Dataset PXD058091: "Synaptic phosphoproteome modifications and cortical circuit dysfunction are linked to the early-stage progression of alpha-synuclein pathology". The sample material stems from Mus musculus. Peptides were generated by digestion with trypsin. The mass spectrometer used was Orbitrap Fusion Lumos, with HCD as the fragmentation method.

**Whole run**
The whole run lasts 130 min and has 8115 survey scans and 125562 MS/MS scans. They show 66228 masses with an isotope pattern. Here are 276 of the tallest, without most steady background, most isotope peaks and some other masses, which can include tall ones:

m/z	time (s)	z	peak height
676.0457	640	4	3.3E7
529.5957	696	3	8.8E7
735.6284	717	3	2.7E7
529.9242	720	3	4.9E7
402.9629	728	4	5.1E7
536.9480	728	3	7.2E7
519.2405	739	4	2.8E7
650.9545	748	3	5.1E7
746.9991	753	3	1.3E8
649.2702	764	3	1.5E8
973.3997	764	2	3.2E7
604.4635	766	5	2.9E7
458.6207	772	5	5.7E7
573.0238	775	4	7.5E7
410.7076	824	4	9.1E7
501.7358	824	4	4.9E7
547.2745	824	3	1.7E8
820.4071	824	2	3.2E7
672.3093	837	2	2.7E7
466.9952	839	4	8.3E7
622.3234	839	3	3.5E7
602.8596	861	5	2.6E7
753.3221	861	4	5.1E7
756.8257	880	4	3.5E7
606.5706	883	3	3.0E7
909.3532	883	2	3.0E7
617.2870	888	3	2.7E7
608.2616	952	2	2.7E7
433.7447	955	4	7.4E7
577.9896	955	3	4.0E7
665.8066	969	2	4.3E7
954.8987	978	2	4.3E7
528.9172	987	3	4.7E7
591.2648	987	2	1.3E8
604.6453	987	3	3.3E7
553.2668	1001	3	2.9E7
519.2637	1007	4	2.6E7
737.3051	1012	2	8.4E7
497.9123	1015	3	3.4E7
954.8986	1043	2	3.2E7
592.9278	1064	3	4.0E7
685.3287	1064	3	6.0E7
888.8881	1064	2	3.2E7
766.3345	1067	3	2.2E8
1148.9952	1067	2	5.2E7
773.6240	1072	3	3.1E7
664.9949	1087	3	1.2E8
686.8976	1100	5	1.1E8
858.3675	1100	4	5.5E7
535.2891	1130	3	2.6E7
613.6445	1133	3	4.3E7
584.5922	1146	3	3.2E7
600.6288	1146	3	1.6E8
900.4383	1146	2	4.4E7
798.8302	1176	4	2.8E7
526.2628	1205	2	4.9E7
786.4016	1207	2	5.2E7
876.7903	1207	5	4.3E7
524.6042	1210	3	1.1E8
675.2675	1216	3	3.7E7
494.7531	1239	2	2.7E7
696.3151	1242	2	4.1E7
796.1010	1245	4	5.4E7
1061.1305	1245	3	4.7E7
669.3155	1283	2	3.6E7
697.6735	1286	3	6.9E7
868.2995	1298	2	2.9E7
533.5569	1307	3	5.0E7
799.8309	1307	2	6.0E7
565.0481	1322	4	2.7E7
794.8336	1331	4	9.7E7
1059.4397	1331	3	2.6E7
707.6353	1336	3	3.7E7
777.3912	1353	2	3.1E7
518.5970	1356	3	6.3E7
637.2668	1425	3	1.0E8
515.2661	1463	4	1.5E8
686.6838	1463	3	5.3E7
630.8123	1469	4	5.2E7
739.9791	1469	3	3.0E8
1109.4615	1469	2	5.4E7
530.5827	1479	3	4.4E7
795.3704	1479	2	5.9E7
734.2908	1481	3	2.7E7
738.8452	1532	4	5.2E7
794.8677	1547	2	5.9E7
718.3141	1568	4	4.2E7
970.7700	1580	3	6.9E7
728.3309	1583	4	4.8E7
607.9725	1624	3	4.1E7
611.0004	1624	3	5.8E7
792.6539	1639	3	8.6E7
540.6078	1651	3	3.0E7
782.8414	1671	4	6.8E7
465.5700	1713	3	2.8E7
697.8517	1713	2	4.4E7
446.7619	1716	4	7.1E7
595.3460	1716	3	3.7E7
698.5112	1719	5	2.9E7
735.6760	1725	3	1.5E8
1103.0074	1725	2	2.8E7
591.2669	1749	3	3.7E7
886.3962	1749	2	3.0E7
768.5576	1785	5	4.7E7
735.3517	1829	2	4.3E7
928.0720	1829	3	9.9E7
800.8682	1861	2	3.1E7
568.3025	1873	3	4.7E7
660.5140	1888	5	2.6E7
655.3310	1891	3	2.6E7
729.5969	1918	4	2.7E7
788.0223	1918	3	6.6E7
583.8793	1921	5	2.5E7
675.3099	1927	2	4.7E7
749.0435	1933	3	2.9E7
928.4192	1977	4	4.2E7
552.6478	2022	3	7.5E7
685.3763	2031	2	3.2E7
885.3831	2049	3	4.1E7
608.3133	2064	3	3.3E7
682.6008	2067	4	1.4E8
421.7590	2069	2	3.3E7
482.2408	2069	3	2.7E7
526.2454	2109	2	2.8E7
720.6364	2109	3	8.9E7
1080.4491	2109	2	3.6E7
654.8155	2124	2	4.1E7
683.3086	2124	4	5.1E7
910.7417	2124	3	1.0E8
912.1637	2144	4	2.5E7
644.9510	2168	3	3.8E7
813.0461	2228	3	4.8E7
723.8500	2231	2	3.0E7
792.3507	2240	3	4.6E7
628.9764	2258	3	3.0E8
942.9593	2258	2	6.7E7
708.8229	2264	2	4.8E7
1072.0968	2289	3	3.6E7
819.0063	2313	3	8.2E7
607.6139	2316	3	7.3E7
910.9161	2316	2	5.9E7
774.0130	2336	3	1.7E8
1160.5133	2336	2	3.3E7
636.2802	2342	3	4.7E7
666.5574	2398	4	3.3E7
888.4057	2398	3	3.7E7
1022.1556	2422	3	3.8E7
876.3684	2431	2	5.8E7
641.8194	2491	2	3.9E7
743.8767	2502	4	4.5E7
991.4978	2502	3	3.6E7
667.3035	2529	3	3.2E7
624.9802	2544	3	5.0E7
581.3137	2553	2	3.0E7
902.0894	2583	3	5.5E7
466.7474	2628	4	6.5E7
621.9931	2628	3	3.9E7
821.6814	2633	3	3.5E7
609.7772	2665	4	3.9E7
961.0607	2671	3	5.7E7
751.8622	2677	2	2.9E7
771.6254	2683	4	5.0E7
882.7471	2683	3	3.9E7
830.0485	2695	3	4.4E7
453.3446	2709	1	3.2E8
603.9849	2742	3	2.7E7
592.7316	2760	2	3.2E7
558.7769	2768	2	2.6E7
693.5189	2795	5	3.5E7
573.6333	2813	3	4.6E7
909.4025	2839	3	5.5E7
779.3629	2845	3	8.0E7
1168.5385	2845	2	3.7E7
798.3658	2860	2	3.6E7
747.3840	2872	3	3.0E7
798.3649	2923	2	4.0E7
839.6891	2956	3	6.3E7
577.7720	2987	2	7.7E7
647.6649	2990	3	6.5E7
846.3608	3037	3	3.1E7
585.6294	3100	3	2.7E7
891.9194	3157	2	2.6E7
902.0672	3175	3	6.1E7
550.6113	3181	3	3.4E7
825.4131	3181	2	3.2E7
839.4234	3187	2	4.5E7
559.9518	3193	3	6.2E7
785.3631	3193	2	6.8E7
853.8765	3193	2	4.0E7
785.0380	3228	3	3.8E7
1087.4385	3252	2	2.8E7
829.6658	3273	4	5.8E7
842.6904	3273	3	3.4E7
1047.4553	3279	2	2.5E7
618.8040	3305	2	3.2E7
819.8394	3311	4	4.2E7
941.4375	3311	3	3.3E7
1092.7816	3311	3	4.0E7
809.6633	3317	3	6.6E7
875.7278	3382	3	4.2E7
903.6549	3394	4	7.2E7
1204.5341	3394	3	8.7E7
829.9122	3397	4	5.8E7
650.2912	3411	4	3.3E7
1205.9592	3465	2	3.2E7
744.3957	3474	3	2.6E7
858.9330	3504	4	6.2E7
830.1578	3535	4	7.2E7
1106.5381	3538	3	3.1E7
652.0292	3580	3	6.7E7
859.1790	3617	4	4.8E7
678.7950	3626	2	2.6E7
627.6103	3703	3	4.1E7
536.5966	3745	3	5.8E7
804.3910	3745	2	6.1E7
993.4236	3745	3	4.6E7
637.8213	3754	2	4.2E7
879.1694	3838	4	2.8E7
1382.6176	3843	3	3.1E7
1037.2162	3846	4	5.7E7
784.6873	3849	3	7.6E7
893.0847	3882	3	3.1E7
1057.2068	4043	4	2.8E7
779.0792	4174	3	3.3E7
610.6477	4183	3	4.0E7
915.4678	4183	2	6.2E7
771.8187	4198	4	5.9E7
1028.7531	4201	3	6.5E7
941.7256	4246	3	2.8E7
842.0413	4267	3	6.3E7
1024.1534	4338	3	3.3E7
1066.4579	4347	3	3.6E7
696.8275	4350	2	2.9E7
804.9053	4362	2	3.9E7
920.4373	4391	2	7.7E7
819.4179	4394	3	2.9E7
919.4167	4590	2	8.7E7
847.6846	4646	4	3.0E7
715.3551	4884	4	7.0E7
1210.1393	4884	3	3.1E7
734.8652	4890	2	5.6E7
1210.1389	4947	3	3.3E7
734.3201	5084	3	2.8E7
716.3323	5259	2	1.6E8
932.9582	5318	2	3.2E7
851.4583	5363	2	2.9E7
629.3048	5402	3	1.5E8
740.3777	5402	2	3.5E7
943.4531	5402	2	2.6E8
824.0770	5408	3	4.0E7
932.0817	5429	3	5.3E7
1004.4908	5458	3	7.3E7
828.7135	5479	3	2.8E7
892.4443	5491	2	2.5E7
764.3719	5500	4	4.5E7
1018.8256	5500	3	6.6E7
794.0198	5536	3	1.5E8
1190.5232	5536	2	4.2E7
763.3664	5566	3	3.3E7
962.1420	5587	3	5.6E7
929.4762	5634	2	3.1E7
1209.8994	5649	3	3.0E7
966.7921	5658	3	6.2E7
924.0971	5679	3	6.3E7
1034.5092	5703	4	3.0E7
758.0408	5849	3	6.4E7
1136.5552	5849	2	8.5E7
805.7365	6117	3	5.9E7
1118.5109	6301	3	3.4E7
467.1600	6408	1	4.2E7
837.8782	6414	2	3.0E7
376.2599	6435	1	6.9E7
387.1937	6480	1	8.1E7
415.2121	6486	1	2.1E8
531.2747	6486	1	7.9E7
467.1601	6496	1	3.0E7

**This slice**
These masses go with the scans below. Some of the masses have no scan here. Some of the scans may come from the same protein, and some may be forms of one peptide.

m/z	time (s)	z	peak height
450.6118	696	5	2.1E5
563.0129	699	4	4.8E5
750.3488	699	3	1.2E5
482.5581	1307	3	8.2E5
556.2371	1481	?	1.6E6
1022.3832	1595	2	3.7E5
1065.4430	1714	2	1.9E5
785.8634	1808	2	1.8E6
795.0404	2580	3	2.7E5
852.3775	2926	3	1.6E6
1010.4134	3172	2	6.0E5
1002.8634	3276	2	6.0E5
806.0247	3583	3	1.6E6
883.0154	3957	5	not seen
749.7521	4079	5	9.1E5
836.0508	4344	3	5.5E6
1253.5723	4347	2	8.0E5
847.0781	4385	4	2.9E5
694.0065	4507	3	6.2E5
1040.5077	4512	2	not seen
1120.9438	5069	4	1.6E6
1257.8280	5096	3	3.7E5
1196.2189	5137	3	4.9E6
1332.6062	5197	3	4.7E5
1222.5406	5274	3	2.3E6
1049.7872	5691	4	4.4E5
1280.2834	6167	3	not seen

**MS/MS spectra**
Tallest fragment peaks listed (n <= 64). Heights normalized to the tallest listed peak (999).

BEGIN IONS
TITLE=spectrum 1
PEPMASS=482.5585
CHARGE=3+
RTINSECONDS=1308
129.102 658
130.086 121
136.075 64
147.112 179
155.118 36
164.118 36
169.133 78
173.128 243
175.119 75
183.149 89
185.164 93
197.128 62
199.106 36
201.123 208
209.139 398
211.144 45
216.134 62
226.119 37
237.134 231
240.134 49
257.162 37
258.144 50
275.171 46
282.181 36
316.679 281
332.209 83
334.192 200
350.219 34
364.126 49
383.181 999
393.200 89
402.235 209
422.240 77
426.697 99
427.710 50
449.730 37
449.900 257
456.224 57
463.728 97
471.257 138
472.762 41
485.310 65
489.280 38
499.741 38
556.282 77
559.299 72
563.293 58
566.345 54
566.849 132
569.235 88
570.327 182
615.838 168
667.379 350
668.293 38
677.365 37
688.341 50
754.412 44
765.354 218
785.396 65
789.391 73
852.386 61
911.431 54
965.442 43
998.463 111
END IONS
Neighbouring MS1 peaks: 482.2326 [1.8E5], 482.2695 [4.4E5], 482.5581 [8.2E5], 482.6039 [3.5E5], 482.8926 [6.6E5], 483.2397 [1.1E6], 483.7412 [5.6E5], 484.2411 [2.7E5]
Ranking:
1) HVLSGS[+79.9663]PEHFQK	near certain
Protein: Coiled-coil domain-containing protein 85A (Ccdc85a, Q5SP85)
Fragment ions: 129.102 (y(1)-H2O), 209.139 (a(2)), 449.900 (prec-H3PO4+++), 237.134 (b(2)), 147.112 (y(1)), 130.086 (y(1)-NH3), 998.463 (y(9)-H3PO4), 463.728 (b(9)-H3PO4++), 393.200 (y(6)++), 332.209 (b(3)-H2O), 422.240 (y(3)), 556.282 (y(10)-H3PO4++), 789.391 (b(8)-H3PO4), 559.299 (y(4)), 785.396 (y(6)), 563.293 (b(6)-H3PO4), 456.224 (y(8)-H3PO4++), 911.431 (y(8)-H3PO4), 688.341 (y(5)), 427.710 (y(7)-H3PO4++), 258.144 (y(2)-NH3), 275.171 (y(2)), 499.741 (y(9)-H3PO4++), 257.162 (y(2)-H2O), 350.219 (b(3))

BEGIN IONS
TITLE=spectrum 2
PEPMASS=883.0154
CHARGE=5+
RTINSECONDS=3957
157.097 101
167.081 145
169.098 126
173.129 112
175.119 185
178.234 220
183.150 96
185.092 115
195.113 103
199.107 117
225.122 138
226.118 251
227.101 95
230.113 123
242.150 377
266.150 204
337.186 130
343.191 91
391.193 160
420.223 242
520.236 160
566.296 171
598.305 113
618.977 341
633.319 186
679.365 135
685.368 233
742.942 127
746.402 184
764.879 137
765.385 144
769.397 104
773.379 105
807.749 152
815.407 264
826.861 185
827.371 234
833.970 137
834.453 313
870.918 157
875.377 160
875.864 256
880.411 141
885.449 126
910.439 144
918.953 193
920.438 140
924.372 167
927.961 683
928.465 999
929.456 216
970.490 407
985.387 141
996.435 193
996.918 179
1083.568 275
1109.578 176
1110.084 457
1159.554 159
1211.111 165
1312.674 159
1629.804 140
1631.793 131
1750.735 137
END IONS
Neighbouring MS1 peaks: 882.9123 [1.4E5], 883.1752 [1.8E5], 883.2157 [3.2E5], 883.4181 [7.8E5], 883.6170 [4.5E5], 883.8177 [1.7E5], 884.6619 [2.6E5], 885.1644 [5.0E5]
Ranking:
1) LQPEQGS[+79.9663]PKKC[+57.0215]EAEEAEPPAATQPQTSETQISHLLESER	very likely
Protein: Apoptotic chromatin condensation inducer in the nucleus (Acin1, Q9JIX8)
Fragment ions: 928.465 (y(16)++ 13C), 927.961 (y(16)++), 970.490 (y(8)), 242.150 (b(2)), 618.977 (y(16)+++), 1083.568 (y(9)), 815.407 (y(14)++), 266.150 (int. PPA), 918.953 (y(16)-H2O++), 633.319 (y(5)), 175.119 (y(1)), 746.402 (y(6)), 520.236 (y(4)), 391.193 (y(3)), 1312.674 (y(11)), 870.918 (y(15)-NH3++), 765.385 (y(13)++ 13C), 1629.804 (y(14)), 225.122 (b(2)-NH3), 764.879 (y(13)++), 337.186 (int. PPAA)

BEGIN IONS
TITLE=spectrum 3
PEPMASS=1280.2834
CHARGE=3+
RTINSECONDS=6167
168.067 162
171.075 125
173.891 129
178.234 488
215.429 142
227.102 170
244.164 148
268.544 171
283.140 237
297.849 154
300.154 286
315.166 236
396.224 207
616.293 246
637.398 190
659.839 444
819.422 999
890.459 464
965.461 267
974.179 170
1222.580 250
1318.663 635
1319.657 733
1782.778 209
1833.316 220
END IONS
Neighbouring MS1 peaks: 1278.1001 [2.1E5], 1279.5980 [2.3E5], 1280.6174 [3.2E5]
Ranking:
1) IADFGFSNLFTPGQLLKTWC[+57.0215]GS[+79.9663]PPYAAPELFEGK	long shot
2) IADFGFSNLFT[+79.9663]PGQLLKTWC[+57.0215]GSPPYAAPELFEGK	long shot
3) IADFGFSNLFTPGQLLKT[+79.9663]WC[+57.0215]GSPPYAAPELFEGK	long shot
The site of the modification is ambiguous.
Protein: Serine/threonine-protein kinase SIK3 (Sik3, Q6P4S6), if the peptide is right
Fragment ions (best match): 819.422 (y(7)), 1319.657 (y(12) 13C), 1318.663 (y(12)), 890.459 (y(8)), 659.839 (y(12)++), 300.154 (b(3)), 965.461 (b(9)), 616.293 (int. PELFE), 283.140 (int. PGQ), 315.166 (y(3)-H2O), 396.224 (int. PGQL), 637.398 (int. PGQLLK), 227.102 (int. PE)

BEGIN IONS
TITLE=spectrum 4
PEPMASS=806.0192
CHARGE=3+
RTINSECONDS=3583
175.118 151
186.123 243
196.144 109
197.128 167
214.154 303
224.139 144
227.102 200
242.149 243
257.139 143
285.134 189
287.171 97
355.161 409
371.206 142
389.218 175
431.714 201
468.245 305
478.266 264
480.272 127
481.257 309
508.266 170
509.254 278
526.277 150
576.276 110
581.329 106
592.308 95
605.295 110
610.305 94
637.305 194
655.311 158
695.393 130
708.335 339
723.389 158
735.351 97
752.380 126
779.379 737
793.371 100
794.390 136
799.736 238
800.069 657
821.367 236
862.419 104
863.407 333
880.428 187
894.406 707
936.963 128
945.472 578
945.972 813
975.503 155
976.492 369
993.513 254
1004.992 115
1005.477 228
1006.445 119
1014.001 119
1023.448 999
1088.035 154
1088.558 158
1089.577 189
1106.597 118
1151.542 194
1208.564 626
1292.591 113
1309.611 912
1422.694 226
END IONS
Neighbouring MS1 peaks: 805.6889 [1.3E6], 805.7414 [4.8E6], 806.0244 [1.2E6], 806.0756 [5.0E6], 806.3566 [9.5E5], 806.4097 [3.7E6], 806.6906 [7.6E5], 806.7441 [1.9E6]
Ranking:
1) YT[+79.9663]PTS[+79.9663]QLRTQEDAKEWFR	toss-up
2) YT[+79.9663]PT[+79.9663]SQLRTQEDAKEWFR	long shot
3) YTPT[+79.9663]S[+79.9663]QLRTQEDAKEWFR	long shot
The site of the modification is ambiguous.
Protein: Neuron navigator 2 (Nav2, V9GXT3)
Fragment ions (best match): 1309.611 (y(10)), 1208.564 (y(9)), 637.305 (y(4)), 508.266 (y(3)), 655.311 (y(10)++), 175.118 (y(1)), 1292.591 (y(10)-NH3)
Probably co-isolated: QLFHPEQLITGKEDAANNYAR, charge 3, m/z 805.74; its peaks: 242.149 (b(2)), 389.218 (b(3)), 526.277 (b(4)), 708.335 (y(6)), 779.379 (y(7)), 880.428 (b(7)), 894.406 (y(8)), 993.513 (b(8)), 1023.448 (y(9)), 1106.597 (b(9)), 1151.542 (y(10)), 1422.694 (y(13))

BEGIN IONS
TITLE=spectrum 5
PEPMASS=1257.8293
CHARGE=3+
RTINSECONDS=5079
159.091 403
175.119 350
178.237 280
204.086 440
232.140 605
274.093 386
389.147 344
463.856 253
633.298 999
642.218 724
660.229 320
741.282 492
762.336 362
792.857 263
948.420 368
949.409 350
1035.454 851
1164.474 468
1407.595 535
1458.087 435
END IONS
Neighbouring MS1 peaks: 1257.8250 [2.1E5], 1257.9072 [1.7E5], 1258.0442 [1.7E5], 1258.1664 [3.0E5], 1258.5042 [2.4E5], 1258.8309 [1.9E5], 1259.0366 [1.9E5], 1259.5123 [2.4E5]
Ranking:
1) S[+79.9663]SDSWDVWGSGSASNNKNSNSDGWESWEGASGEGR isolated at M+2	long shot
2) SSDS[+79.9663]WDVWGSGSASNNKNSNSDGWESWEGASGEGR isolated at M+2	long shot
3) SS[+79.9663]DSWDVWGSGSASNNKNSNSDGWESWEGASGEGR isolated at M+2	long shot
4) SSDSWDVWGSGSAS[+79.9663]NNKNSNSDGWESWEGASGEGR isolated at M+2	long shot
The site of the modification is ambiguous.
Protein: ADP-ribosylation factor GTPase-activating protein 1 (Arfgap1, Q9EPJ9), if the peptide is right
Fragment ions (best match): 633.298 (y(7)), 1035.454 (y(10)), 232.140 (y(2)), 1407.595 (y(13)), 1164.474 (y(11)), 159.091 (imm(W)), 948.420 (y(9)), 762.336 (y(8)), 175.119 (y(1)), 389.147 (int. DSW), 660.229 (b(6)-H3PO4)

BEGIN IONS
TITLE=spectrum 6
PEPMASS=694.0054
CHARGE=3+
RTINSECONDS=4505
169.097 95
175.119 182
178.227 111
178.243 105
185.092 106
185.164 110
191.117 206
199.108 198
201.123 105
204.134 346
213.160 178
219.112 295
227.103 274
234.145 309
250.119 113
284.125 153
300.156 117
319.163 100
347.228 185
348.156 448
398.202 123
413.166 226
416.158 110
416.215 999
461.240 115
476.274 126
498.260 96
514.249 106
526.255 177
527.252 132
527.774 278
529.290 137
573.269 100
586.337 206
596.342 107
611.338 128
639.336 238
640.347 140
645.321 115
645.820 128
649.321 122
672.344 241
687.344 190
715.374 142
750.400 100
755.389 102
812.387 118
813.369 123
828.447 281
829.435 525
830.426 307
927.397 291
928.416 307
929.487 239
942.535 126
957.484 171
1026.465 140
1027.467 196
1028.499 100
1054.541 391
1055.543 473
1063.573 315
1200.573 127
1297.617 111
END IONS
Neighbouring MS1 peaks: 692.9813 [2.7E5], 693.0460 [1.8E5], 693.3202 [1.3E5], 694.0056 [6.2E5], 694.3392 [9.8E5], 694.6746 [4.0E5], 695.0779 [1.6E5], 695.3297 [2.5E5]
Ranking:
1) KQFS[+79.9663]LENVPEGELLPDGK	near certain
Protein: NEDD4-binding protein 1 (N4bp1, Q6A037)
Fragment ions: 416.215 (y(4)), 1055.543 (y(10) 13C), 1054.541 (y(10)), 204.134 (y(2)), 927.397 (b(7)), 828.447 (y(8)), 527.774 (y(10)++), 639.336 (int. PEGELL), 413.166 (int. PEGE), 586.337 (b(5)-H3PO4), 957.484 (y(9)), 284.125 (int. PEG), 715.374 (b(6)-H3PO4), 1026.465 (b(8)), 398.202 (y(4)-H2O), 300.156 (int. GEL), 755.389 (y(14)++), 319.163 (y(3))

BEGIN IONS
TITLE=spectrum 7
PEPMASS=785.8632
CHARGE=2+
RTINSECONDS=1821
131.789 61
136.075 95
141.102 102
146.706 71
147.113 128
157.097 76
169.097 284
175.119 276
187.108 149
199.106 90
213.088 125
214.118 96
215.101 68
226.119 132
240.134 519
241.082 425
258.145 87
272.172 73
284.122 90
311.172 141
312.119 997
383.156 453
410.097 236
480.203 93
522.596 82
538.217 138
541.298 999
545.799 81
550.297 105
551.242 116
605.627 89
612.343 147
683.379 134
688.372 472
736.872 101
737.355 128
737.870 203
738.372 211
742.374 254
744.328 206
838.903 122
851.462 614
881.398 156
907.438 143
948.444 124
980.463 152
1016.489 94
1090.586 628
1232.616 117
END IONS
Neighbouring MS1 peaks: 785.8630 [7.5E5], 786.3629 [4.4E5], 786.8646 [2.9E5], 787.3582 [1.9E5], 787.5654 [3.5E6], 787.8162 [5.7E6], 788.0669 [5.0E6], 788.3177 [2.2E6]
Ranking:
1) [+42.0106]-S[+79.9663]EAAPAAPAAAPPAEK	near certain
Protein: Histone H1.2 (H1-2, P15864)
Fragment ions: 541.298 (y(5)), 312.119 (b(3)-H3PO4), 1090.586 (y(12)), 851.462 (y(9)), 240.134 (int. AAP), 383.156 (b(4)-H3PO4), 241.082 (b(2)-H3PO4), 169.097 (int. AP), 410.097 (b(3)), 612.343 (y(6)), 311.172 (int. AAPA), 683.379 (y(7)), 147.113 (y(1)), 551.242 (b(6)-H3PO4), 141.102 (int. AP-CO), 736.872 (prec-H3PO4++), 214.118 (int. AAA), 480.203 (b(5)-H3PO4), 258.145 (y(2)-H2O), 545.799 (y(12)++)

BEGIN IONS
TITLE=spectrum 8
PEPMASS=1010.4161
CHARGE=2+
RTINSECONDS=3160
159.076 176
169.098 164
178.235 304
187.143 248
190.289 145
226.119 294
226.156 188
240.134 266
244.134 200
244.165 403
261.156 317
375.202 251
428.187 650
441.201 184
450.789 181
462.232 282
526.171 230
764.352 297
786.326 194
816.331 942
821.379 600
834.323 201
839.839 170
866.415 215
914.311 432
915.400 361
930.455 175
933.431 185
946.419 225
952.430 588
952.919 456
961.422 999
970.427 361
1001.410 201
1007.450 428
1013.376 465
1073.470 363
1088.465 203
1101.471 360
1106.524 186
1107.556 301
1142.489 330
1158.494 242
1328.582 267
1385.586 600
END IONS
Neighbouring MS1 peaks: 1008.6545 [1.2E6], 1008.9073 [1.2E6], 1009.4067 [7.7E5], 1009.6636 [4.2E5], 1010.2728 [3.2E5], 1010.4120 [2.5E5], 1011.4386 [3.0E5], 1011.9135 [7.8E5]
Ranking:
1) RS[+79.9663]SDSWDVWGSGSASNNK	toss-up
2) RSS[+79.9663]DSWDVWGSGSASNNK	toss-up
The site of the modification is ambiguous.
Protein: ADP-ribosylation factor GTPase-activating protein 1 (Arfgap1, Q9EPJ9)
Fragment ions (best match): 961.422 (prec-H3PO4++), 816.331 (b(7)-H3PO4), 428.187 (b(4)-H3PO4), 821.379 (y(9)), 1013.376 (b(8)), 914.311 (b(7)), 1007.450 (y(10)), 915.400 (b(8)-H3PO4), 1101.471 (b(9)-H3PO4), 261.156 (y(2)), 764.352 (y(8)), 462.232 (y(4)), 375.202 (y(3)), 1158.494 (b(10)-H3PO4), 526.171 (b(4)), 1001.410 (prec-H2O++), 1106.524 (y(11)), 159.076 (int. SA)

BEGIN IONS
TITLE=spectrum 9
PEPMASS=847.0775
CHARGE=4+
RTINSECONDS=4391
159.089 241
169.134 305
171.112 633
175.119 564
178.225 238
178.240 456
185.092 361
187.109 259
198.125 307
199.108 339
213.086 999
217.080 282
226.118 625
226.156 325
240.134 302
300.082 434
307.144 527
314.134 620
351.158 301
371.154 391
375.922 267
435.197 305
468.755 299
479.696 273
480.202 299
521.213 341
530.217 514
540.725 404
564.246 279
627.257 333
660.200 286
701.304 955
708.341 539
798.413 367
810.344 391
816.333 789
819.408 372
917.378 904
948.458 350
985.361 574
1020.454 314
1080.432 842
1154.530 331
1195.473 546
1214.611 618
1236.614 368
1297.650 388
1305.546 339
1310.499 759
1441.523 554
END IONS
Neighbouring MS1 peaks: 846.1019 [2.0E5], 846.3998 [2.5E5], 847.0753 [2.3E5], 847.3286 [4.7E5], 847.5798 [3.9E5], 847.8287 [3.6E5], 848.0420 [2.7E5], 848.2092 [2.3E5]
Ranking:
1) TPDTDFTGHS[+79.9663]LFDSDVEMDDYTDHEQC[+57.0215]K	toss-up
2) TPDTDFTGHSLFDS[+79.9663]DVEMDDYTDHEQC[+57.0215]K	long shot
3) TPDTDFT[+79.9663]GHSLFDSDVEMDDYTDHEQC[+57.0215]K	long shot
4) TPDT[+79.9663]DFTGHSLFDSDVEMDDYTDHEQC[+57.0215]K	long shot
The site of the modification is ambiguous.
Protein: Failed axon connections homolog (Faxc, Q3UMF9)
Fragment ions (best match): 213.086 (int. PD), 701.304 (y(5)), 917.378 (y(7)), 1080.432 (y(8)), 816.333 (y(6)), 1310.499 (y(10)), 171.112 (a(2)), 314.134 (b(3)), 985.361 (y(16)-NH3++), 1441.523 (y(11)), 1195.473 (y(9)), 307.144 (y(2)), 530.217 (b(5)), 540.725 (y(8)++), 185.092 (int. PD-CO), 521.213 (b(10)-H3PO4++), 199.108 (b(2)), 435.197 (y(3)), 351.158 (y(5)++), 217.080 (int. DT), 564.246 (y(4))

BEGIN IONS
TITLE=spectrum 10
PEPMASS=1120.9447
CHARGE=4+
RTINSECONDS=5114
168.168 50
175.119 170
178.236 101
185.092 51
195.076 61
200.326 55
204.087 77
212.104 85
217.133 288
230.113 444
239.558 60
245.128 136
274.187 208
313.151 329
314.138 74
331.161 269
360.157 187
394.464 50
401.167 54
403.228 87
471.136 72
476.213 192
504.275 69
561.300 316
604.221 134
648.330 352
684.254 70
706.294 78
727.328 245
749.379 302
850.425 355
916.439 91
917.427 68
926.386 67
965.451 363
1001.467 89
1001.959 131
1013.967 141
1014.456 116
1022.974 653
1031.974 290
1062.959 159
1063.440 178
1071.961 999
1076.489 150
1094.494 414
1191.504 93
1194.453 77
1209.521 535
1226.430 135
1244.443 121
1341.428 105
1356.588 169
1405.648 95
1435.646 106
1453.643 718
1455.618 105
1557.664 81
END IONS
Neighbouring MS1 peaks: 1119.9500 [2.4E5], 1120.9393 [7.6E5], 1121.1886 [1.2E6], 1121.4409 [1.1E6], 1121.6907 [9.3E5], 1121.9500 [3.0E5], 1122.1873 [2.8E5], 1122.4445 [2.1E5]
Ranking:
1) TQTYPTDWS[+79.9663]DDESNNPFSSTDANGDSNPFDEDTTSGTEVR isolated at M+1	long shot
2) TQTYPTDWSDDES[+79.9663]NNPFSSTDANGDSNPFDEDTTSGTEVR isolated at M+1	long shot
3) TQTYPTDWSDDESNNPFS[+79.9663]STDANGDSNPFDEDTTSGTEVR isolated at M+1	long shot
4) TQTYPTDWSDDESNNPFSS[+79.9663]TDANGDSNPFDEDTTSGTEVR isolated at M+1	long shot
The site of the modification is ambiguous.
Protein: Protein kinase C and casein kinase substrate in neurons 2 (Pacsin2, A0A2R8W6S4), if the peptide is right
Fragment ions (best match): 1453.643 (y(13)), 1209.521 (y(11)), 230.113 (b(2)), 1094.494 (y(10)), 965.451 (y(9)), 850.425 (y(8)), 648.330 (y(6)), 313.151 (b(3)-H2O), 561.300 (y(5)), 749.379 (y(7)), 217.133 (int. PF-CO), 331.161 (b(3)), 727.328 (y(13)++), 274.187 (y(2)), 476.213 (b(4)-H2O), 360.157 (int. PFD), 175.119 (y(1)), 1356.588 (y(12)), 1076.489 (y(10)-H2O), 245.128 (int. PF), 604.221 (int. PFDED), 1191.504 (y(11)-H2O), 403.228 (y(3)), 212.104 (b(2)-H2O), 314.138 (b(3)-NH3), 504.275 (y(4))

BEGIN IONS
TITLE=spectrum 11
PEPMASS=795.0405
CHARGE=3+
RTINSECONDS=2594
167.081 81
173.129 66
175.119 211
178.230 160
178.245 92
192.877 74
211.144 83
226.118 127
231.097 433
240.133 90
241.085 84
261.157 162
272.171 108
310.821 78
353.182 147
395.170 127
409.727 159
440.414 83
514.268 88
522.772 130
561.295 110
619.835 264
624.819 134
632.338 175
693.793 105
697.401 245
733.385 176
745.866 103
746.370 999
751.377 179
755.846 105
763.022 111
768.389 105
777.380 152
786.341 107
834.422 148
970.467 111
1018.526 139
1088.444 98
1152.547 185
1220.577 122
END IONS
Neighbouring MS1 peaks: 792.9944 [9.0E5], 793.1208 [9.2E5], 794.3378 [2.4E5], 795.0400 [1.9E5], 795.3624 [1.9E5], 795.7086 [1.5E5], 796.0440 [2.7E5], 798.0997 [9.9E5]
Ranking:
1) LPVSVDSS[+79.9663]PPTAGSSSTTASNVNK	toss-up
2) LPVS[+79.9663]VDSSPPTAGSSSTTASNVNK	long shot
3) LPVSVDS[+79.9663]SPPTAGSSSTTASNVNK	long shot
4) LPVSVDSSPPT[+79.9663]AGSSSTTASNVNK	long shot
The site of the modification is ambiguous.
Protein: Girdin (Ccdc88a, Q5SNZ0)
Fragment ions (best match): 1152.547 (y(12)), 733.385 (y(7)), 632.338 (y(6)), 261.157 (y(2)), 834.422 (y(8)), 561.295 (y(5)), 211.144 (b(2))

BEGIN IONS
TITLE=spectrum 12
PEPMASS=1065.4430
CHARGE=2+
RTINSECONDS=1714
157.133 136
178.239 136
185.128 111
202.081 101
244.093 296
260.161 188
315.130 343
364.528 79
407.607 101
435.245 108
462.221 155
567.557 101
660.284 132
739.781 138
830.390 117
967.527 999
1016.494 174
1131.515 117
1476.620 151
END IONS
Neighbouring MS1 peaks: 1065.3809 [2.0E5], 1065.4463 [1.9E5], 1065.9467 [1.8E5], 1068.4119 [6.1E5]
Ranking:
1) DQALKDDDAETGLT[+79.9663]DGEEK	very likely
2) DQALKDDDAET[+79.9663]GLTDGEEK	long shot
The site of the modification is ambiguous.
Protein: Synaptotagmin-1 (Syt1, P46096)
Fragment ions (best match): 315.130 (b(3)), 244.093 (b(2)), 462.221 (y(4)), 1476.620 (y(14)-H3PO4), 660.284 (y(6)-H3PO4), 1131.515 (y(11)-H3PO4), 830.390 (y(8)-H3PO4)

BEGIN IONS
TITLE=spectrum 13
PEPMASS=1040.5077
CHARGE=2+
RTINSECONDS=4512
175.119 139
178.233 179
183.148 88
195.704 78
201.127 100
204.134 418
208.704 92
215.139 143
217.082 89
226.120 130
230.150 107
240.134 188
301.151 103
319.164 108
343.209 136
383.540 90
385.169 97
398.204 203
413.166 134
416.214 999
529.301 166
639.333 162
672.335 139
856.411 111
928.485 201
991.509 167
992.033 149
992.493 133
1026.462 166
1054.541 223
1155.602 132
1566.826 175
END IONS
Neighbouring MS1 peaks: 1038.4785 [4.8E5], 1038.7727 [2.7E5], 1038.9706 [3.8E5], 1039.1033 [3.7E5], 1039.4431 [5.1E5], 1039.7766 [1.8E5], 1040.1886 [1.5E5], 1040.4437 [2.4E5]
The same neutral mass as scan 6, in a different charge state and at about the same time. The peaks in common include that scan's b(8), y(2), y(3), y(4) and y(10).
Ranking:
1) KQFS[+79.9663]LENVPEGELLPDGK	very likely
Protein: NEDD4-binding protein 1 (N4bp1, Q6A037)
Fragment ions: 416.214 (y(4)), 204.134 (y(2)), 1054.541 (y(10)), 398.204 (y(4)-H2O), 928.485 (b(8)-H3PO4), 240.134 (b(2)-NH3), 1566.826 (b(14)-H3PO4), 991.509 (prec-H3PO4++), 1026.462 (b(8)), 529.301 (y(5)), 639.333 (int. PEGELL), 413.166 (int. PEGE), 319.164 (y(3)), 301.151 (y(3)-H2O)

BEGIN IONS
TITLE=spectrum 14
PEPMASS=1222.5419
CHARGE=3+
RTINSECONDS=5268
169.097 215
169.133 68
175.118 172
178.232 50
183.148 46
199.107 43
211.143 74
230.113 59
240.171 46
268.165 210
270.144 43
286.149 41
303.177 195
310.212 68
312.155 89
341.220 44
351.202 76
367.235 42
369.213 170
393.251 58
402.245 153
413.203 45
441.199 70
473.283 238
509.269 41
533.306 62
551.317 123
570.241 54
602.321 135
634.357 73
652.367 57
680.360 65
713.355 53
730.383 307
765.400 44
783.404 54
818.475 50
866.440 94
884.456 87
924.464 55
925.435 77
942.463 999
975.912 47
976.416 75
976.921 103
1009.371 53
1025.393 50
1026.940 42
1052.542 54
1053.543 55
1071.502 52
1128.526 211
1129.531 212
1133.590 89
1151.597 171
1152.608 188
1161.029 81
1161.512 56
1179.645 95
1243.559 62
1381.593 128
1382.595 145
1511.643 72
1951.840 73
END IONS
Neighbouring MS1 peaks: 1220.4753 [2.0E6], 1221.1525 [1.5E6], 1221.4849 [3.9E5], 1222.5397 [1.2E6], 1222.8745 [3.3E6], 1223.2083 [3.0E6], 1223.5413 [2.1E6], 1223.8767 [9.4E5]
Ranking:
1) GPSPLVTMTPAVPAVT[+79.9663]PVDEESS[+79.9663]DGEPDQEAVQR	long shot
2) GPSPLVTMTPAVPAVT[+79.9663]PVDEES[+79.9663]SDGEPDQEAVQR	long shot
3) GPSPLVTMTPAVPAVTPVDEES[+79.9663]S[+79.9663]DGEPDQEAVQR	long shot
The site of the modification is ambiguous.
Protein: Serine/threonine-protein kinase SIK3 (Sik3, Q6P4S6)
Fragment ions (best match): 942.463 (y(8)), 730.383 (y(6)), 473.283 (y(4)), 169.097 (int. PA), 1129.531 (y(10) 13C), 1128.526 (y(10)), 268.165 (int. PAV), 303.177 (y(2)), 175.118 (y(1)), 369.213 (int. TPAV), 402.245 (y(3)), 602.321 (y(5)), 551.317 (b(6)), 866.440 (b(9)-H2O), 312.155 (int. PVD), 1133.590 (b(12)-H2O), 884.456 (b(9)), 925.435 (y(8)-NH3), 211.143 (int. PL), 634.357 (b(7)-H2O), 441.199 (int. PVDE), 310.212 (int. PLV), 1243.559 (y(11)), 533.306 (b(6)-H2O), 652.367 (b(7)), 1053.543 (b(11) 13C), 783.404 (b(8)), 570.241 (int. PVDEE), 1052.542 (b(11)), 713.355 (y(6)-NH3), 1071.502 (y(9)), 1025.393 (y(18)-NH3++), 183.148 (int. PL-CO), 765.400 (b(8)-H2O), 270.144 (int. TPA), 199.107 (int. TP), 367.235 (int. VPAV), 286.149 (y(2)-NH3)

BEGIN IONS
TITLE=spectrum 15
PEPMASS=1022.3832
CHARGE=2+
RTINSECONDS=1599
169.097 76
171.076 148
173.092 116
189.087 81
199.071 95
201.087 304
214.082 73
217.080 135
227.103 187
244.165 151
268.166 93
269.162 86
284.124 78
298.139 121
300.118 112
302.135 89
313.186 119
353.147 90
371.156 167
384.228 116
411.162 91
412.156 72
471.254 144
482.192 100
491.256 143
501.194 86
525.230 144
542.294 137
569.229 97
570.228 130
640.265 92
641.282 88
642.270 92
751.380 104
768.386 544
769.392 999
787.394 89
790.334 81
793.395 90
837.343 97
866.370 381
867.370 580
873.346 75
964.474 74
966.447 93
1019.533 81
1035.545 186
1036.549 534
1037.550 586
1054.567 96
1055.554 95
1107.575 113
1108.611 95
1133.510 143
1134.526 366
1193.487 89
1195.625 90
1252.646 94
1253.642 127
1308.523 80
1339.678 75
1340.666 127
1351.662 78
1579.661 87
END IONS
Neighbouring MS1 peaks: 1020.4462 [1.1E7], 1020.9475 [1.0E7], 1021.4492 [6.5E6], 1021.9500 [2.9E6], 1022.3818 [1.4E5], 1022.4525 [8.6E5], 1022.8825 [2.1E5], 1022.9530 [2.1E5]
Ranking:
1) AKS[+79.9663]PSSDS[+79.9663]WTC[+57.0215]ADASTGR	long shot
2) AKS[+79.9663]PSSDSWT[+79.9663]C[+57.0215]ADASTGR	long shot
3) AKSPSS[+79.9663]DSWT[+79.9663]C[+57.0215]ADASTGR	long shot
4) AKSPSS[+79.9663]DS[+79.9663]WTC[+57.0215]ADASTGR	long shot
The site of the modification is ambiguous.
Protein: ADP-ribosylation factor GTPase-activating protein 1 (Arfgap1, Q9EPJ9), if the peptide is right
Fragment ions (best match): 491.256 (y(5)), 837.343 (y(8)), 1193.487 (y(11)-H3PO4), 1579.661 (y(15)-H3PO4), 269.162 (b(3)-H3PO4), 790.334 (y(15)-H3PO4++), 1308.523 (y(12)-H3PO4)

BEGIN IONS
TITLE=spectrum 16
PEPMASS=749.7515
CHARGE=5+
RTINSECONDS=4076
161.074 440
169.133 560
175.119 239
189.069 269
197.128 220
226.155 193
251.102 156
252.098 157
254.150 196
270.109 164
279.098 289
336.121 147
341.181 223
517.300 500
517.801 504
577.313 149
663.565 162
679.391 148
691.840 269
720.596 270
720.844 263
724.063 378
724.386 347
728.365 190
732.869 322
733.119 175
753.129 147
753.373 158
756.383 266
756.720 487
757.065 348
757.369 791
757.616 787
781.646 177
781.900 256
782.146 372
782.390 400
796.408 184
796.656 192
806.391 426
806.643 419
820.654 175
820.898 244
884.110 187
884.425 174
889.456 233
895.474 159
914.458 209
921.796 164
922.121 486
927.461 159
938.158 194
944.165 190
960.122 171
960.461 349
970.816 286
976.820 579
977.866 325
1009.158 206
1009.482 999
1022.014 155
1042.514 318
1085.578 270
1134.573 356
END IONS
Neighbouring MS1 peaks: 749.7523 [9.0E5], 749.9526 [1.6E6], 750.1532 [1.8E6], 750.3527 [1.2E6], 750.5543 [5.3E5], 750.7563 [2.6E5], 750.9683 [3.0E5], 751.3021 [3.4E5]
Ranking:
1) GMYDGPVFDLTTT[+79.9663]PKGGT[+79.9663]PAGSTRGSPTRPNPPVR	long shot
2) GMYDGPVFDLTTT[+79.9663]PKGGTPAGSTRGS[+79.9663]PTRPNPPVR	long shot
3) GMYDGPVFDLTTTPKGGT[+79.9663]PAGSTRGS[+79.9663]PTRPNPPVR	long shot
4) GMYDGPVFDLTTTPKGGTPAGS[+79.9663]TRGS[+79.9663]PTRPNPPVR	long shot
The site of the modification is ambiguous.
Protein: Dihydropyrimidinase-related protein 3 (Dpysl3, Q62188), if the peptide is right
Fragment ions (best match): 517.801 (y(9)++ 13C), 517.300 (y(9)++), 756.720 (y(22)+++ 13C), 161.074 (a(2)), 960.461 (y(27)+++ 13C), 189.069 (b(2)), 756.383 (y(22)+++), 175.119 (y(1)), 1009.158 (y(28)+++), 960.122 (y(27)+++), 921.796 (y(26)+++), 679.391 (y(6))

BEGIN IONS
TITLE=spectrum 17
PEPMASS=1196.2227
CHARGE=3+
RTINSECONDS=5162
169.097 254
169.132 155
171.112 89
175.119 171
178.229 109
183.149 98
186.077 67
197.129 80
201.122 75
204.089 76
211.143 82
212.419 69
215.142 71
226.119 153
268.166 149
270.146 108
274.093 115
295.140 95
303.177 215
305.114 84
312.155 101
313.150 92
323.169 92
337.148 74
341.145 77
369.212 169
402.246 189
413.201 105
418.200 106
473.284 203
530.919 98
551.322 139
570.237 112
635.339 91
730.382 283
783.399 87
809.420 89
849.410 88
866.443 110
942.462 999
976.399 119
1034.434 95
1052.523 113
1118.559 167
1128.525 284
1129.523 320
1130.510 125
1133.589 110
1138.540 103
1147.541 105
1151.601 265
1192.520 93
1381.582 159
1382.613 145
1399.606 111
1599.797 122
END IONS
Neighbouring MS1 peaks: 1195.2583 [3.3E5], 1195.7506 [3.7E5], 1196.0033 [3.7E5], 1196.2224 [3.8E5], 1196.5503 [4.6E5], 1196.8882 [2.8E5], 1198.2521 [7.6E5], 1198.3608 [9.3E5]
Ranking:
1) GPSPLVTMTPAVPAVTPVDEESS[+79.9663]DGEPDQEAVQR isolated at M+1	toss-up
2) GPSPLVTMTPAVPAVTPVDEES[+79.9663]SDGEPDQEAVQR isolated at M+1	long shot
3) GPSPLVTMTPAVPAVT[+79.9663]PVDEESSDGEPDQEAVQR isolated at M+1	long shot
The site of the modification is ambiguous.
Protein: Serine/threonine-protein kinase SIK3 (Sik3, Q6P4S6)
Fragment ions (best match): 942.462 (y(8)), 1129.523 (y(10) 13C), 1128.525 (y(10)), 730.382 (y(6)), 1151.601 (b(12)), 169.097 (int. PA), 303.177 (y(2)), 473.284 (y(4)), 402.246 (y(3)), 175.119 (y(1)), 369.212 (int. TPAV), 169.132 (int. VP-CO), 268.166 (int. PAV), 551.322 (b(6)), 570.237 (int. PVDEE), 1399.606 (y(13)-H3PO4), 866.443 (b(9)-H2O), 1133.589 (b(12)-H2O), 270.146 (int. TPA), 413.201 (int. TPVD), 312.155 (int. PVD), 183.149 (int. PL-CO), 171.112 (int. AV), 783.399 (b(8)), 211.143 (int. PL), 197.129 (int. VP), 341.145 (int. PDQ), 201.122 (int. VT)

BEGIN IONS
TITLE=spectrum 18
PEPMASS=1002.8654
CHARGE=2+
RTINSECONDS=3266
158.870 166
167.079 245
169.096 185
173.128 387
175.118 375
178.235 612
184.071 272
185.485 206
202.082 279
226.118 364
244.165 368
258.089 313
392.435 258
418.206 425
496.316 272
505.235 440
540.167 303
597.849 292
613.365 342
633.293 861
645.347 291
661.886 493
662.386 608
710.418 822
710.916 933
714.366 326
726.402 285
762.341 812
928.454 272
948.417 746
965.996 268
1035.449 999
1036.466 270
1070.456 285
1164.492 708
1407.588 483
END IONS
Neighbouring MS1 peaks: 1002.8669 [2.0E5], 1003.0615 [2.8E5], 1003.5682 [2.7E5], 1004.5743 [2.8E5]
Ranking:
1) NSNS[+79.9663]DGWESWEGASGEGR	likely
2) NS[+79.9663]NSDGWESWEGASGEGR	long shot
The site of the modification is ambiguous.
Protein: ADP-ribosylation factor GTPase-activating protein 1 (Arfgap1, Q9EPJ9)
Fragment ions (best match): 1035.449 (y(10)), 633.293 (y(7)), 762.341 (y(8)), 948.417 (y(9)), 1164.492 (y(11)), 1407.588 (y(13)), 505.235 (y(5)), 418.206 (y(4)), 175.118 (y(1)), 202.082 (b(2)), 184.071 (b(2)-H2O)

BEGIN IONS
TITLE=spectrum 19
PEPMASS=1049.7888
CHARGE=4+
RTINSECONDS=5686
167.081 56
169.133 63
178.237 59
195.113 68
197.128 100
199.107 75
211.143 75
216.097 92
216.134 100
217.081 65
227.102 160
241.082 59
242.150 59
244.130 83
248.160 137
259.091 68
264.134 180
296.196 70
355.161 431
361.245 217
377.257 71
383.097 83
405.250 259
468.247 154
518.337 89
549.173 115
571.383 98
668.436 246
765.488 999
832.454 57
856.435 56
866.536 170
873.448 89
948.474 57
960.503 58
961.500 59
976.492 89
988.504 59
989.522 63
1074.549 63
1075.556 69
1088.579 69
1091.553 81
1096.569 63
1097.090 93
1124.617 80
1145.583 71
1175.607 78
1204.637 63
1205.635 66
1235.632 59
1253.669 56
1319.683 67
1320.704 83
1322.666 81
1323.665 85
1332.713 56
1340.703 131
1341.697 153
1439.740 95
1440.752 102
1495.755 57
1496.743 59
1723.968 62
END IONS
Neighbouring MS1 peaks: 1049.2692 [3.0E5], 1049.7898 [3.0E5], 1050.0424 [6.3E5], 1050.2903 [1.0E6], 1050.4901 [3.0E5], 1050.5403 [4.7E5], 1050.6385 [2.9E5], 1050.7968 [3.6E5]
Ranking:
1) SQS[+79.9663]PSPPPLPEDLEKAPVVLQPEQIVSEEETPPPLLTK	likely
2) SQSPS[+79.9663]PPPLPEDLEKAPVVLQPEQIVSEEETPPPLLTK	long shot
The site of the modification is ambiguous.
Protein: Apoptotic chromatin condensation inducer in the nucleus (Acin1, Q9JIX8)
Fragment ions (best match): 765.488 (y(7)), 355.161 (int. QPE), 405.250 (int. PPPL), 668.436 (y(6)), 361.245 (y(3)), 866.536 (y(8)), 227.102 (int. PE), 468.247 (int. LQPE), 1341.697 (y(12) 13C), 248.160 (y(2)), 1340.703 (y(12)), 549.173 (b(5)-H2O), 1440.752 (y(13) 13C), 197.128 (int. PV), 571.383 (y(5)), 1439.740 (y(13)), 216.097 (b(2)), 518.337 (int. PPPLL), 873.448 (b(9)-H3PO4), 1323.665 (y(12)-NH3), 383.097 (b(3)), 1322.666 (b(24)++), 1124.617 (y(10)), 199.107 (int. TP), 211.143 (int. PL), 1145.583 (b(21)++), 296.196 (int. PVV), 195.113 (int. PP), 259.091 (int. EE), 217.081 (int. SE), 169.133 (int. PV-CO), 1096.569 (b(21)-H3PO4++), 1235.632 (y(11)-H2O), 242.150 (int. LQ), 241.082 (int. EE-H2O), 832.454 (y(15)-NH3++), 1253.669 (y(11))

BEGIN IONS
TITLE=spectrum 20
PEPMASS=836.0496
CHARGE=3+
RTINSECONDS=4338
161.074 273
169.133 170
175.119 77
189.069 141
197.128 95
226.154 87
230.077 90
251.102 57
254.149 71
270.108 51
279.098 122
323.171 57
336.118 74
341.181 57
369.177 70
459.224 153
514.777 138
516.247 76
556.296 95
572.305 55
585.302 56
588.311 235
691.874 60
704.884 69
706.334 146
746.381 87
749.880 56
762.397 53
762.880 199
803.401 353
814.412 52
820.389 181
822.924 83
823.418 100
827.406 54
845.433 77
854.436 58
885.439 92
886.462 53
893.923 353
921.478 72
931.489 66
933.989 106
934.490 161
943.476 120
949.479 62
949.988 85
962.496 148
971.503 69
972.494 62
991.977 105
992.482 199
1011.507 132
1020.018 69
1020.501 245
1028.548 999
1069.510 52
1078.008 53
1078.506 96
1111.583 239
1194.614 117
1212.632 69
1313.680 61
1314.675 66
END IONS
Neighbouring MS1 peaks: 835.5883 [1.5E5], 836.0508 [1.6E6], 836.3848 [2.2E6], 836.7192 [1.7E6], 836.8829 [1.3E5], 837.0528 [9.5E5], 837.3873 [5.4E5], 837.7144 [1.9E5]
Ranking:
1) GMYDGPVFDLTTT[+79.9663]PKGGTPAGSTR	near certain
Protein: Dihydropyrimidinase-related protein 3 (Dpysl3, Q62188)
Fragment ions: 1028.548 (y(11)), 893.923 (y(17)++), 803.401 (y(9)), 161.074 (a(2)), 1020.501 (y(20)++), 1111.583 (y(12)-H3PO4), 588.311 (y(6)), 992.482 (y(19)++ 13C), 762.880 (y(15)++), 820.389 (y(16)++), 169.133 (int. PV-CO), 459.224 (int. PVFD), 706.334 (y(14)++), 189.069 (b(2)), 514.777 (y(11)++), 279.098 (int. YD), 991.977 (y(19)++), 1078.506 (y(21)++ 13C), 197.128 (int. PV), 556.296 (y(12)-H3PO4++), 226.154 (int. PK), 746.381 (y(8)), 175.119 (y(1)), 336.118 (int. YDG), 254.149 (int. GPV), 369.177 (int. DGPV), 971.503 (y(20)-H3PO4++), 1212.632 (y(13)-H3PO4), 931.489 (y(10)), 1314.675 (y(14)-H3PO4 13C), 1313.680 (y(14)-H3PO4), 251.102 (int. YD-CO), 572.305 (int. PVFDL), 1078.008 (y(21)++), 270.108 (int. DGP)

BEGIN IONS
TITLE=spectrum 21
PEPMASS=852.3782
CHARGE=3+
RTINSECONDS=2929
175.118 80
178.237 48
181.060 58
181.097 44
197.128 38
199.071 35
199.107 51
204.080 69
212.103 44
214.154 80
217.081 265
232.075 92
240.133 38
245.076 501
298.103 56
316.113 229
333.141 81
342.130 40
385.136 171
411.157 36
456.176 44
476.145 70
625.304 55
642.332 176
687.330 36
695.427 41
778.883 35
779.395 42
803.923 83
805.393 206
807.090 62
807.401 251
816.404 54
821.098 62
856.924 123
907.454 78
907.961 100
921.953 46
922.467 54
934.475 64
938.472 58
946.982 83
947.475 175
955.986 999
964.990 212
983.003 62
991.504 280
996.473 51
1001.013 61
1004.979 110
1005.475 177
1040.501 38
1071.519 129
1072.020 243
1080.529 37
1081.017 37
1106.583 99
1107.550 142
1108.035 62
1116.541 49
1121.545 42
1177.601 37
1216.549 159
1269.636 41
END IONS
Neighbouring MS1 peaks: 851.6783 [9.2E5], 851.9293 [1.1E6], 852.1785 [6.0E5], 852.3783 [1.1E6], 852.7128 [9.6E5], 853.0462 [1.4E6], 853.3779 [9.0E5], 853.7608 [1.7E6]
Ranking:
1) DEAC[+57.0215]APTVGALRPC[+57.0215]AT[+79.9663]YPQQNR	near certain
Protein: OTU domain-containing protein 7A (Otud7a, Q8R554)
Fragment ions: 955.986 (y(17)-H3PO4++), 245.076 (b(2)), 991.504 (y(18)-H3PO4++), 217.081 (a(2)), 807.401 (y(14)-H3PO4++), 1072.020 (y(19)-H3PO4++ 13C), 316.113 (b(3)), 805.393 (y(6)), 1005.475 (y(17)++ 13C), 642.332 (y(5)), 1216.549 (y(10)-H3PO4), 1071.519 (y(19)-H3PO4++), 856.924 (y(15)-H3PO4++), 1004.979 (y(17)++), 907.961 (y(16)-H3PO4++ 13C), 232.075 (int. AC[+57.0215]), 175.118 (y(1)), 907.454 (y(16)-H3PO4++), 476.145 (b(4)), 204.080 (int. AC[+57.0215]-CO), 298.103 (b(3)-H2O), 625.304 (y(5)-NH3), 199.107 (int. PT), 996.473 (y(17)-NH3++), 181.097 (int. PT-H2O), 1040.501 (y(18)++), 778.883 (y(13)-H3PO4++)

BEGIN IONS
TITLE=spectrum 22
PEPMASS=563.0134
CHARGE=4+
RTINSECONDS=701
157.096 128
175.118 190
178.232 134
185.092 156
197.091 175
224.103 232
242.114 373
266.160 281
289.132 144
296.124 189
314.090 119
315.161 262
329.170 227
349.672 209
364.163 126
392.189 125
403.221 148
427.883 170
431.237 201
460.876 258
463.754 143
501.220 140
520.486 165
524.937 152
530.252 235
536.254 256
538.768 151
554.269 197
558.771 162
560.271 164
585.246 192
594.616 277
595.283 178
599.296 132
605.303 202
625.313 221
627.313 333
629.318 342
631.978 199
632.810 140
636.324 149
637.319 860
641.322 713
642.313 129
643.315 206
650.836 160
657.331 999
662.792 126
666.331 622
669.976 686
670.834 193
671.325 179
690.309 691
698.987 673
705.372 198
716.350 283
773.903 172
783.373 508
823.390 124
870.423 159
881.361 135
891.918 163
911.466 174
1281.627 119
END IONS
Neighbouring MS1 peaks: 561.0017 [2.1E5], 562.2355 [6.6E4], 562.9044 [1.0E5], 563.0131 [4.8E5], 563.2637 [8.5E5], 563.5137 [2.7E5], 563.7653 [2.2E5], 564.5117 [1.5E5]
Ranking:
1) GPSPEHHKPLC[+57.0215]KGS[+79.9663]PEQQR	near certain
Protein: Coiled-coil domain-containing protein 85A (Ccdc85a, Q5SP85)
Fragment ions: 657.331 (y(5)), 641.322 (y(11)-H3PO4++), 690.309 (y(11)++), 669.976 (y(16)+++), 698.987 (y(17)+++), 783.373 (y(7)-H3PO4), 242.114 (b(3)), 629.318 (int. PEHHK), 266.160 (int. HK), 594.616 (y(14)+++), 536.254 (y(9)-H3PO4++), 224.103 (b(3)-H2O), 329.170 (y(5)++), 431.237 (y(3)), 705.372 (y(12)-H3PO4++), 585.246 (y(9)++), 175.118 (y(1)), 911.466 (y(8)-H3PO4), 773.903 (y(13)-H3PO4++), 560.271 (y(4)), 870.423 (b(8)), 185.092 (int. PS), 403.221 (int. HHK), 289.132 (int. C[+57.0215]K), 501.220 (int. PEHH), 881.361 (y(7)), 157.096 (int. PS-CO), 364.163 (int. PEH), 392.189 (y(7)-H3PO4++), 1281.627 (y(11)-H3PO4)

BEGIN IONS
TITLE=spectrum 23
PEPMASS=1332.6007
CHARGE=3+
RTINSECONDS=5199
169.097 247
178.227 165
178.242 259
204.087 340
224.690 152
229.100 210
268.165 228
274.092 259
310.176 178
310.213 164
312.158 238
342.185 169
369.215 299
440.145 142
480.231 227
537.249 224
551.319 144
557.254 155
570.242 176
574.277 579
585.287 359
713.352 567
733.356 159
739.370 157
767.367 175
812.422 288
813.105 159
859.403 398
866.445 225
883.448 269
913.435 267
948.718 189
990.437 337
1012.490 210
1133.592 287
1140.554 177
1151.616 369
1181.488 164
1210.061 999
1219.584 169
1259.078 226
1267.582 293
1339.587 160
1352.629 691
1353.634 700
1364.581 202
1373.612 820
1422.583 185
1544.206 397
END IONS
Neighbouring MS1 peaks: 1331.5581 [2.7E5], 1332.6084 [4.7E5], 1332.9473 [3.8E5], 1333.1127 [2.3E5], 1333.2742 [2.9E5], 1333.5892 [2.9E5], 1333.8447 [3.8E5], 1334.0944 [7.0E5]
Ranking:
1) GPSPLVTMTPAVPAVT[+79.9663]PVDEESSDGEPDQEAVQSSTYK	toss-up
2) GPSPLVTMTPAVPAVTPVDEESS[+79.9663]DGEPDQEAVQSSTYK	long shot
3) GPSPLVTMTPAVPAVTPVDEES[+79.9663]SDGEPDQEAVQSSTYK	long shot
The site of the modification is ambiguous.
Protein: a variant or close relative of Serine/threonine-protein kinase SIK3 (Sik3, Q6P4S6)
Fragment ions (best match): 1353.634 (y(12) 13C), 1352.629 (y(12)), 713.352 (y(6)), 1151.616 (b(12)), 585.287 (y(5)), 369.215 (int. TPAV), 812.422 (y(7)), 1133.592 (b(12)-H2O), 883.448 (y(8)), 312.158 (int. PVD), 268.165 (int. PAV), 866.445 (b(9)-H2O), 1012.490 (y(9)), 310.176 (y(2)), 1140.554 (y(10)), 570.242 (int. PVDEE), 310.213 (int. PLV), 551.319 (b(6))

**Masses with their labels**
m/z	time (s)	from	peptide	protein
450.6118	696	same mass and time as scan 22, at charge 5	GPSPEHHKPLC[+57.0215]KGS[+79.9663]PEQQR	Ccdc85a
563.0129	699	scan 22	GPSPEHHKPLC[+57.0215]KGS[+79.9663]PEQQR	Ccdc85a
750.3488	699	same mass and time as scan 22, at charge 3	GPSPEHHKPLC[+57.0215]KGS[+79.9663]PEQQR	Ccdc85a
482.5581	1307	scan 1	HVLSGS[+79.9663]PEHFQK	Ccdc85a
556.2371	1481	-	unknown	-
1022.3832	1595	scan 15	AKS[+79.9663]PSSDS[+79.9663]WTC[+57.0215]ADASTGR (only a guess)	Arfgap1, if the peptide is right
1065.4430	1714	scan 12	DQALKDDDAETGLT[+79.9663]DGEEK (site uncertain)	Syt1
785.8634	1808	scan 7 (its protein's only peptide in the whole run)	[+42.0106]-S[+79.9663]EAAPAAPAAAPPAEK	H1-2 (rests on one peptide)
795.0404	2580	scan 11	LPVSVDSS[+79.9663]PPTAGSSSTTASNVNK (site uncertain)	Ccdc88a
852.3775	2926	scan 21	DEAC[+57.0215]APTVGALRPC[+57.0215]AT[+79.9663]YPQQNR	Otud7a
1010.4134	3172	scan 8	RS[+79.9663]SDSWDVWGSGSASNNK (site uncertain)	Arfgap1
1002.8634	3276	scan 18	NSNS[+79.9663]DGWESWEGASGEGR (site uncertain)	Arfgap1
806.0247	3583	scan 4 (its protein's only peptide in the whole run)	YT[+79.9663]PTS[+79.9663]QLRTQEDAKEWFR (site uncertain)	Nav2 (rests on one peptide)
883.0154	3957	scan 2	LQPEQGS[+79.9663]PKKC[+57.0215]EAEEAEPPAATQPQTSETQISHLLESER	Acin1
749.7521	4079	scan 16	GMYDGPVFDLTTT[+79.9663]PKGGT[+79.9663]PAGSTRGSPTRPNPPVR (only a guess)	Dpysl3, if the peptide is right
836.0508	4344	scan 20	GMYDGPVFDLTTT[+79.9663]PKGGTPAGSTR	Dpysl3
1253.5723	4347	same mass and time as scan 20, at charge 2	GMYDGPVFDLTTT[+79.9663]PKGGTPAGSTR	Dpysl3
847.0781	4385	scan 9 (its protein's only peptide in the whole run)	TPDTDFTGHS[+79.9663]LFDSDVEMDDYTDHEQC[+57.0215]K (site uncertain)	Faxc (rests on one peptide)
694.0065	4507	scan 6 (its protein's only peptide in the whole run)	KQFS[+79.9663]LENVPEGELLPDGK	N4bp1 (rests on one peptide)
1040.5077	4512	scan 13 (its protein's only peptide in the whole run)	KQFS[+79.9663]LENVPEGELLPDGK	N4bp1 (rests on one peptide)
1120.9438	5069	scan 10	TQTYPTDWS[+79.9663]DDESNNPFSSTDANGDSNPFDEDTTSGTEVR isolated at M+1 (only a guess)	Pacsin2, if the peptide is right
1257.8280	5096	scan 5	S[+79.9663]SDSWDVWGSGSASNNKNSNSDGWESWEGASGEGR isolated at M+2 (only a guess)	Arfgap1, if the peptide is right
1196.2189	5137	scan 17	GPSPLVTMTPAVPAVTPVDEESS[+79.9663]DGEPDQEAVQR isolated at M+1 (site uncertain)	Sik3
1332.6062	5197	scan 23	GPSPLVTMTPAVPAVT[+79.9663]PVDEESSDGEPDQEAVQSSTYK (site uncertain)	a variant or close relative of Sik3
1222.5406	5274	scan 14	GPSPLVTMTPAVPAVT[+79.9663]PVDEESS[+79.9663]DGEPDQEAVQR (site uncertain)	Sik3
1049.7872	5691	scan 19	SQS[+79.9663]PSPPPLPEDLEKAPVVLQPEQIVSEEETPPPLLTK (site uncertain)	Acin1
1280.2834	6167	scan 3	IADFGFSNLFTPGQLLKTWC[+57.0215]GS[+79.9663]PPYAAPELFEGK (only a guess)	Sik3, if the peptide is right

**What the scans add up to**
- Scans 1 and 22: 2 peptides of Coiled-coil domain-containing protein 85A (Ccdc85a, Q5SP85). These scans cover residues 271-289 and 303-314 of its 500 residues.
- Scans 2 and 19: 2 peptides of Apoptotic chromatin condensation inducer in the nucleus (Acin1, Q9JIX8). These scans cover residues 387-424 and 723-761 of its 1338 residues.
- Scans 8 and 18: 2 peptides of ADP-ribosylation factor GTPase-activating protein 1 (Arfgap1, Q9EPJ9). These scans cover residues 358-393 of its 414 residues. Scans 5 and 15 may belong here too.
- Scans 14, 17 and 23: 2 peptides of Serine/threonine-protein kinase SIK3 (Sik3, Q6P4S6) or of its close relatives. Scan 3 may belong here too.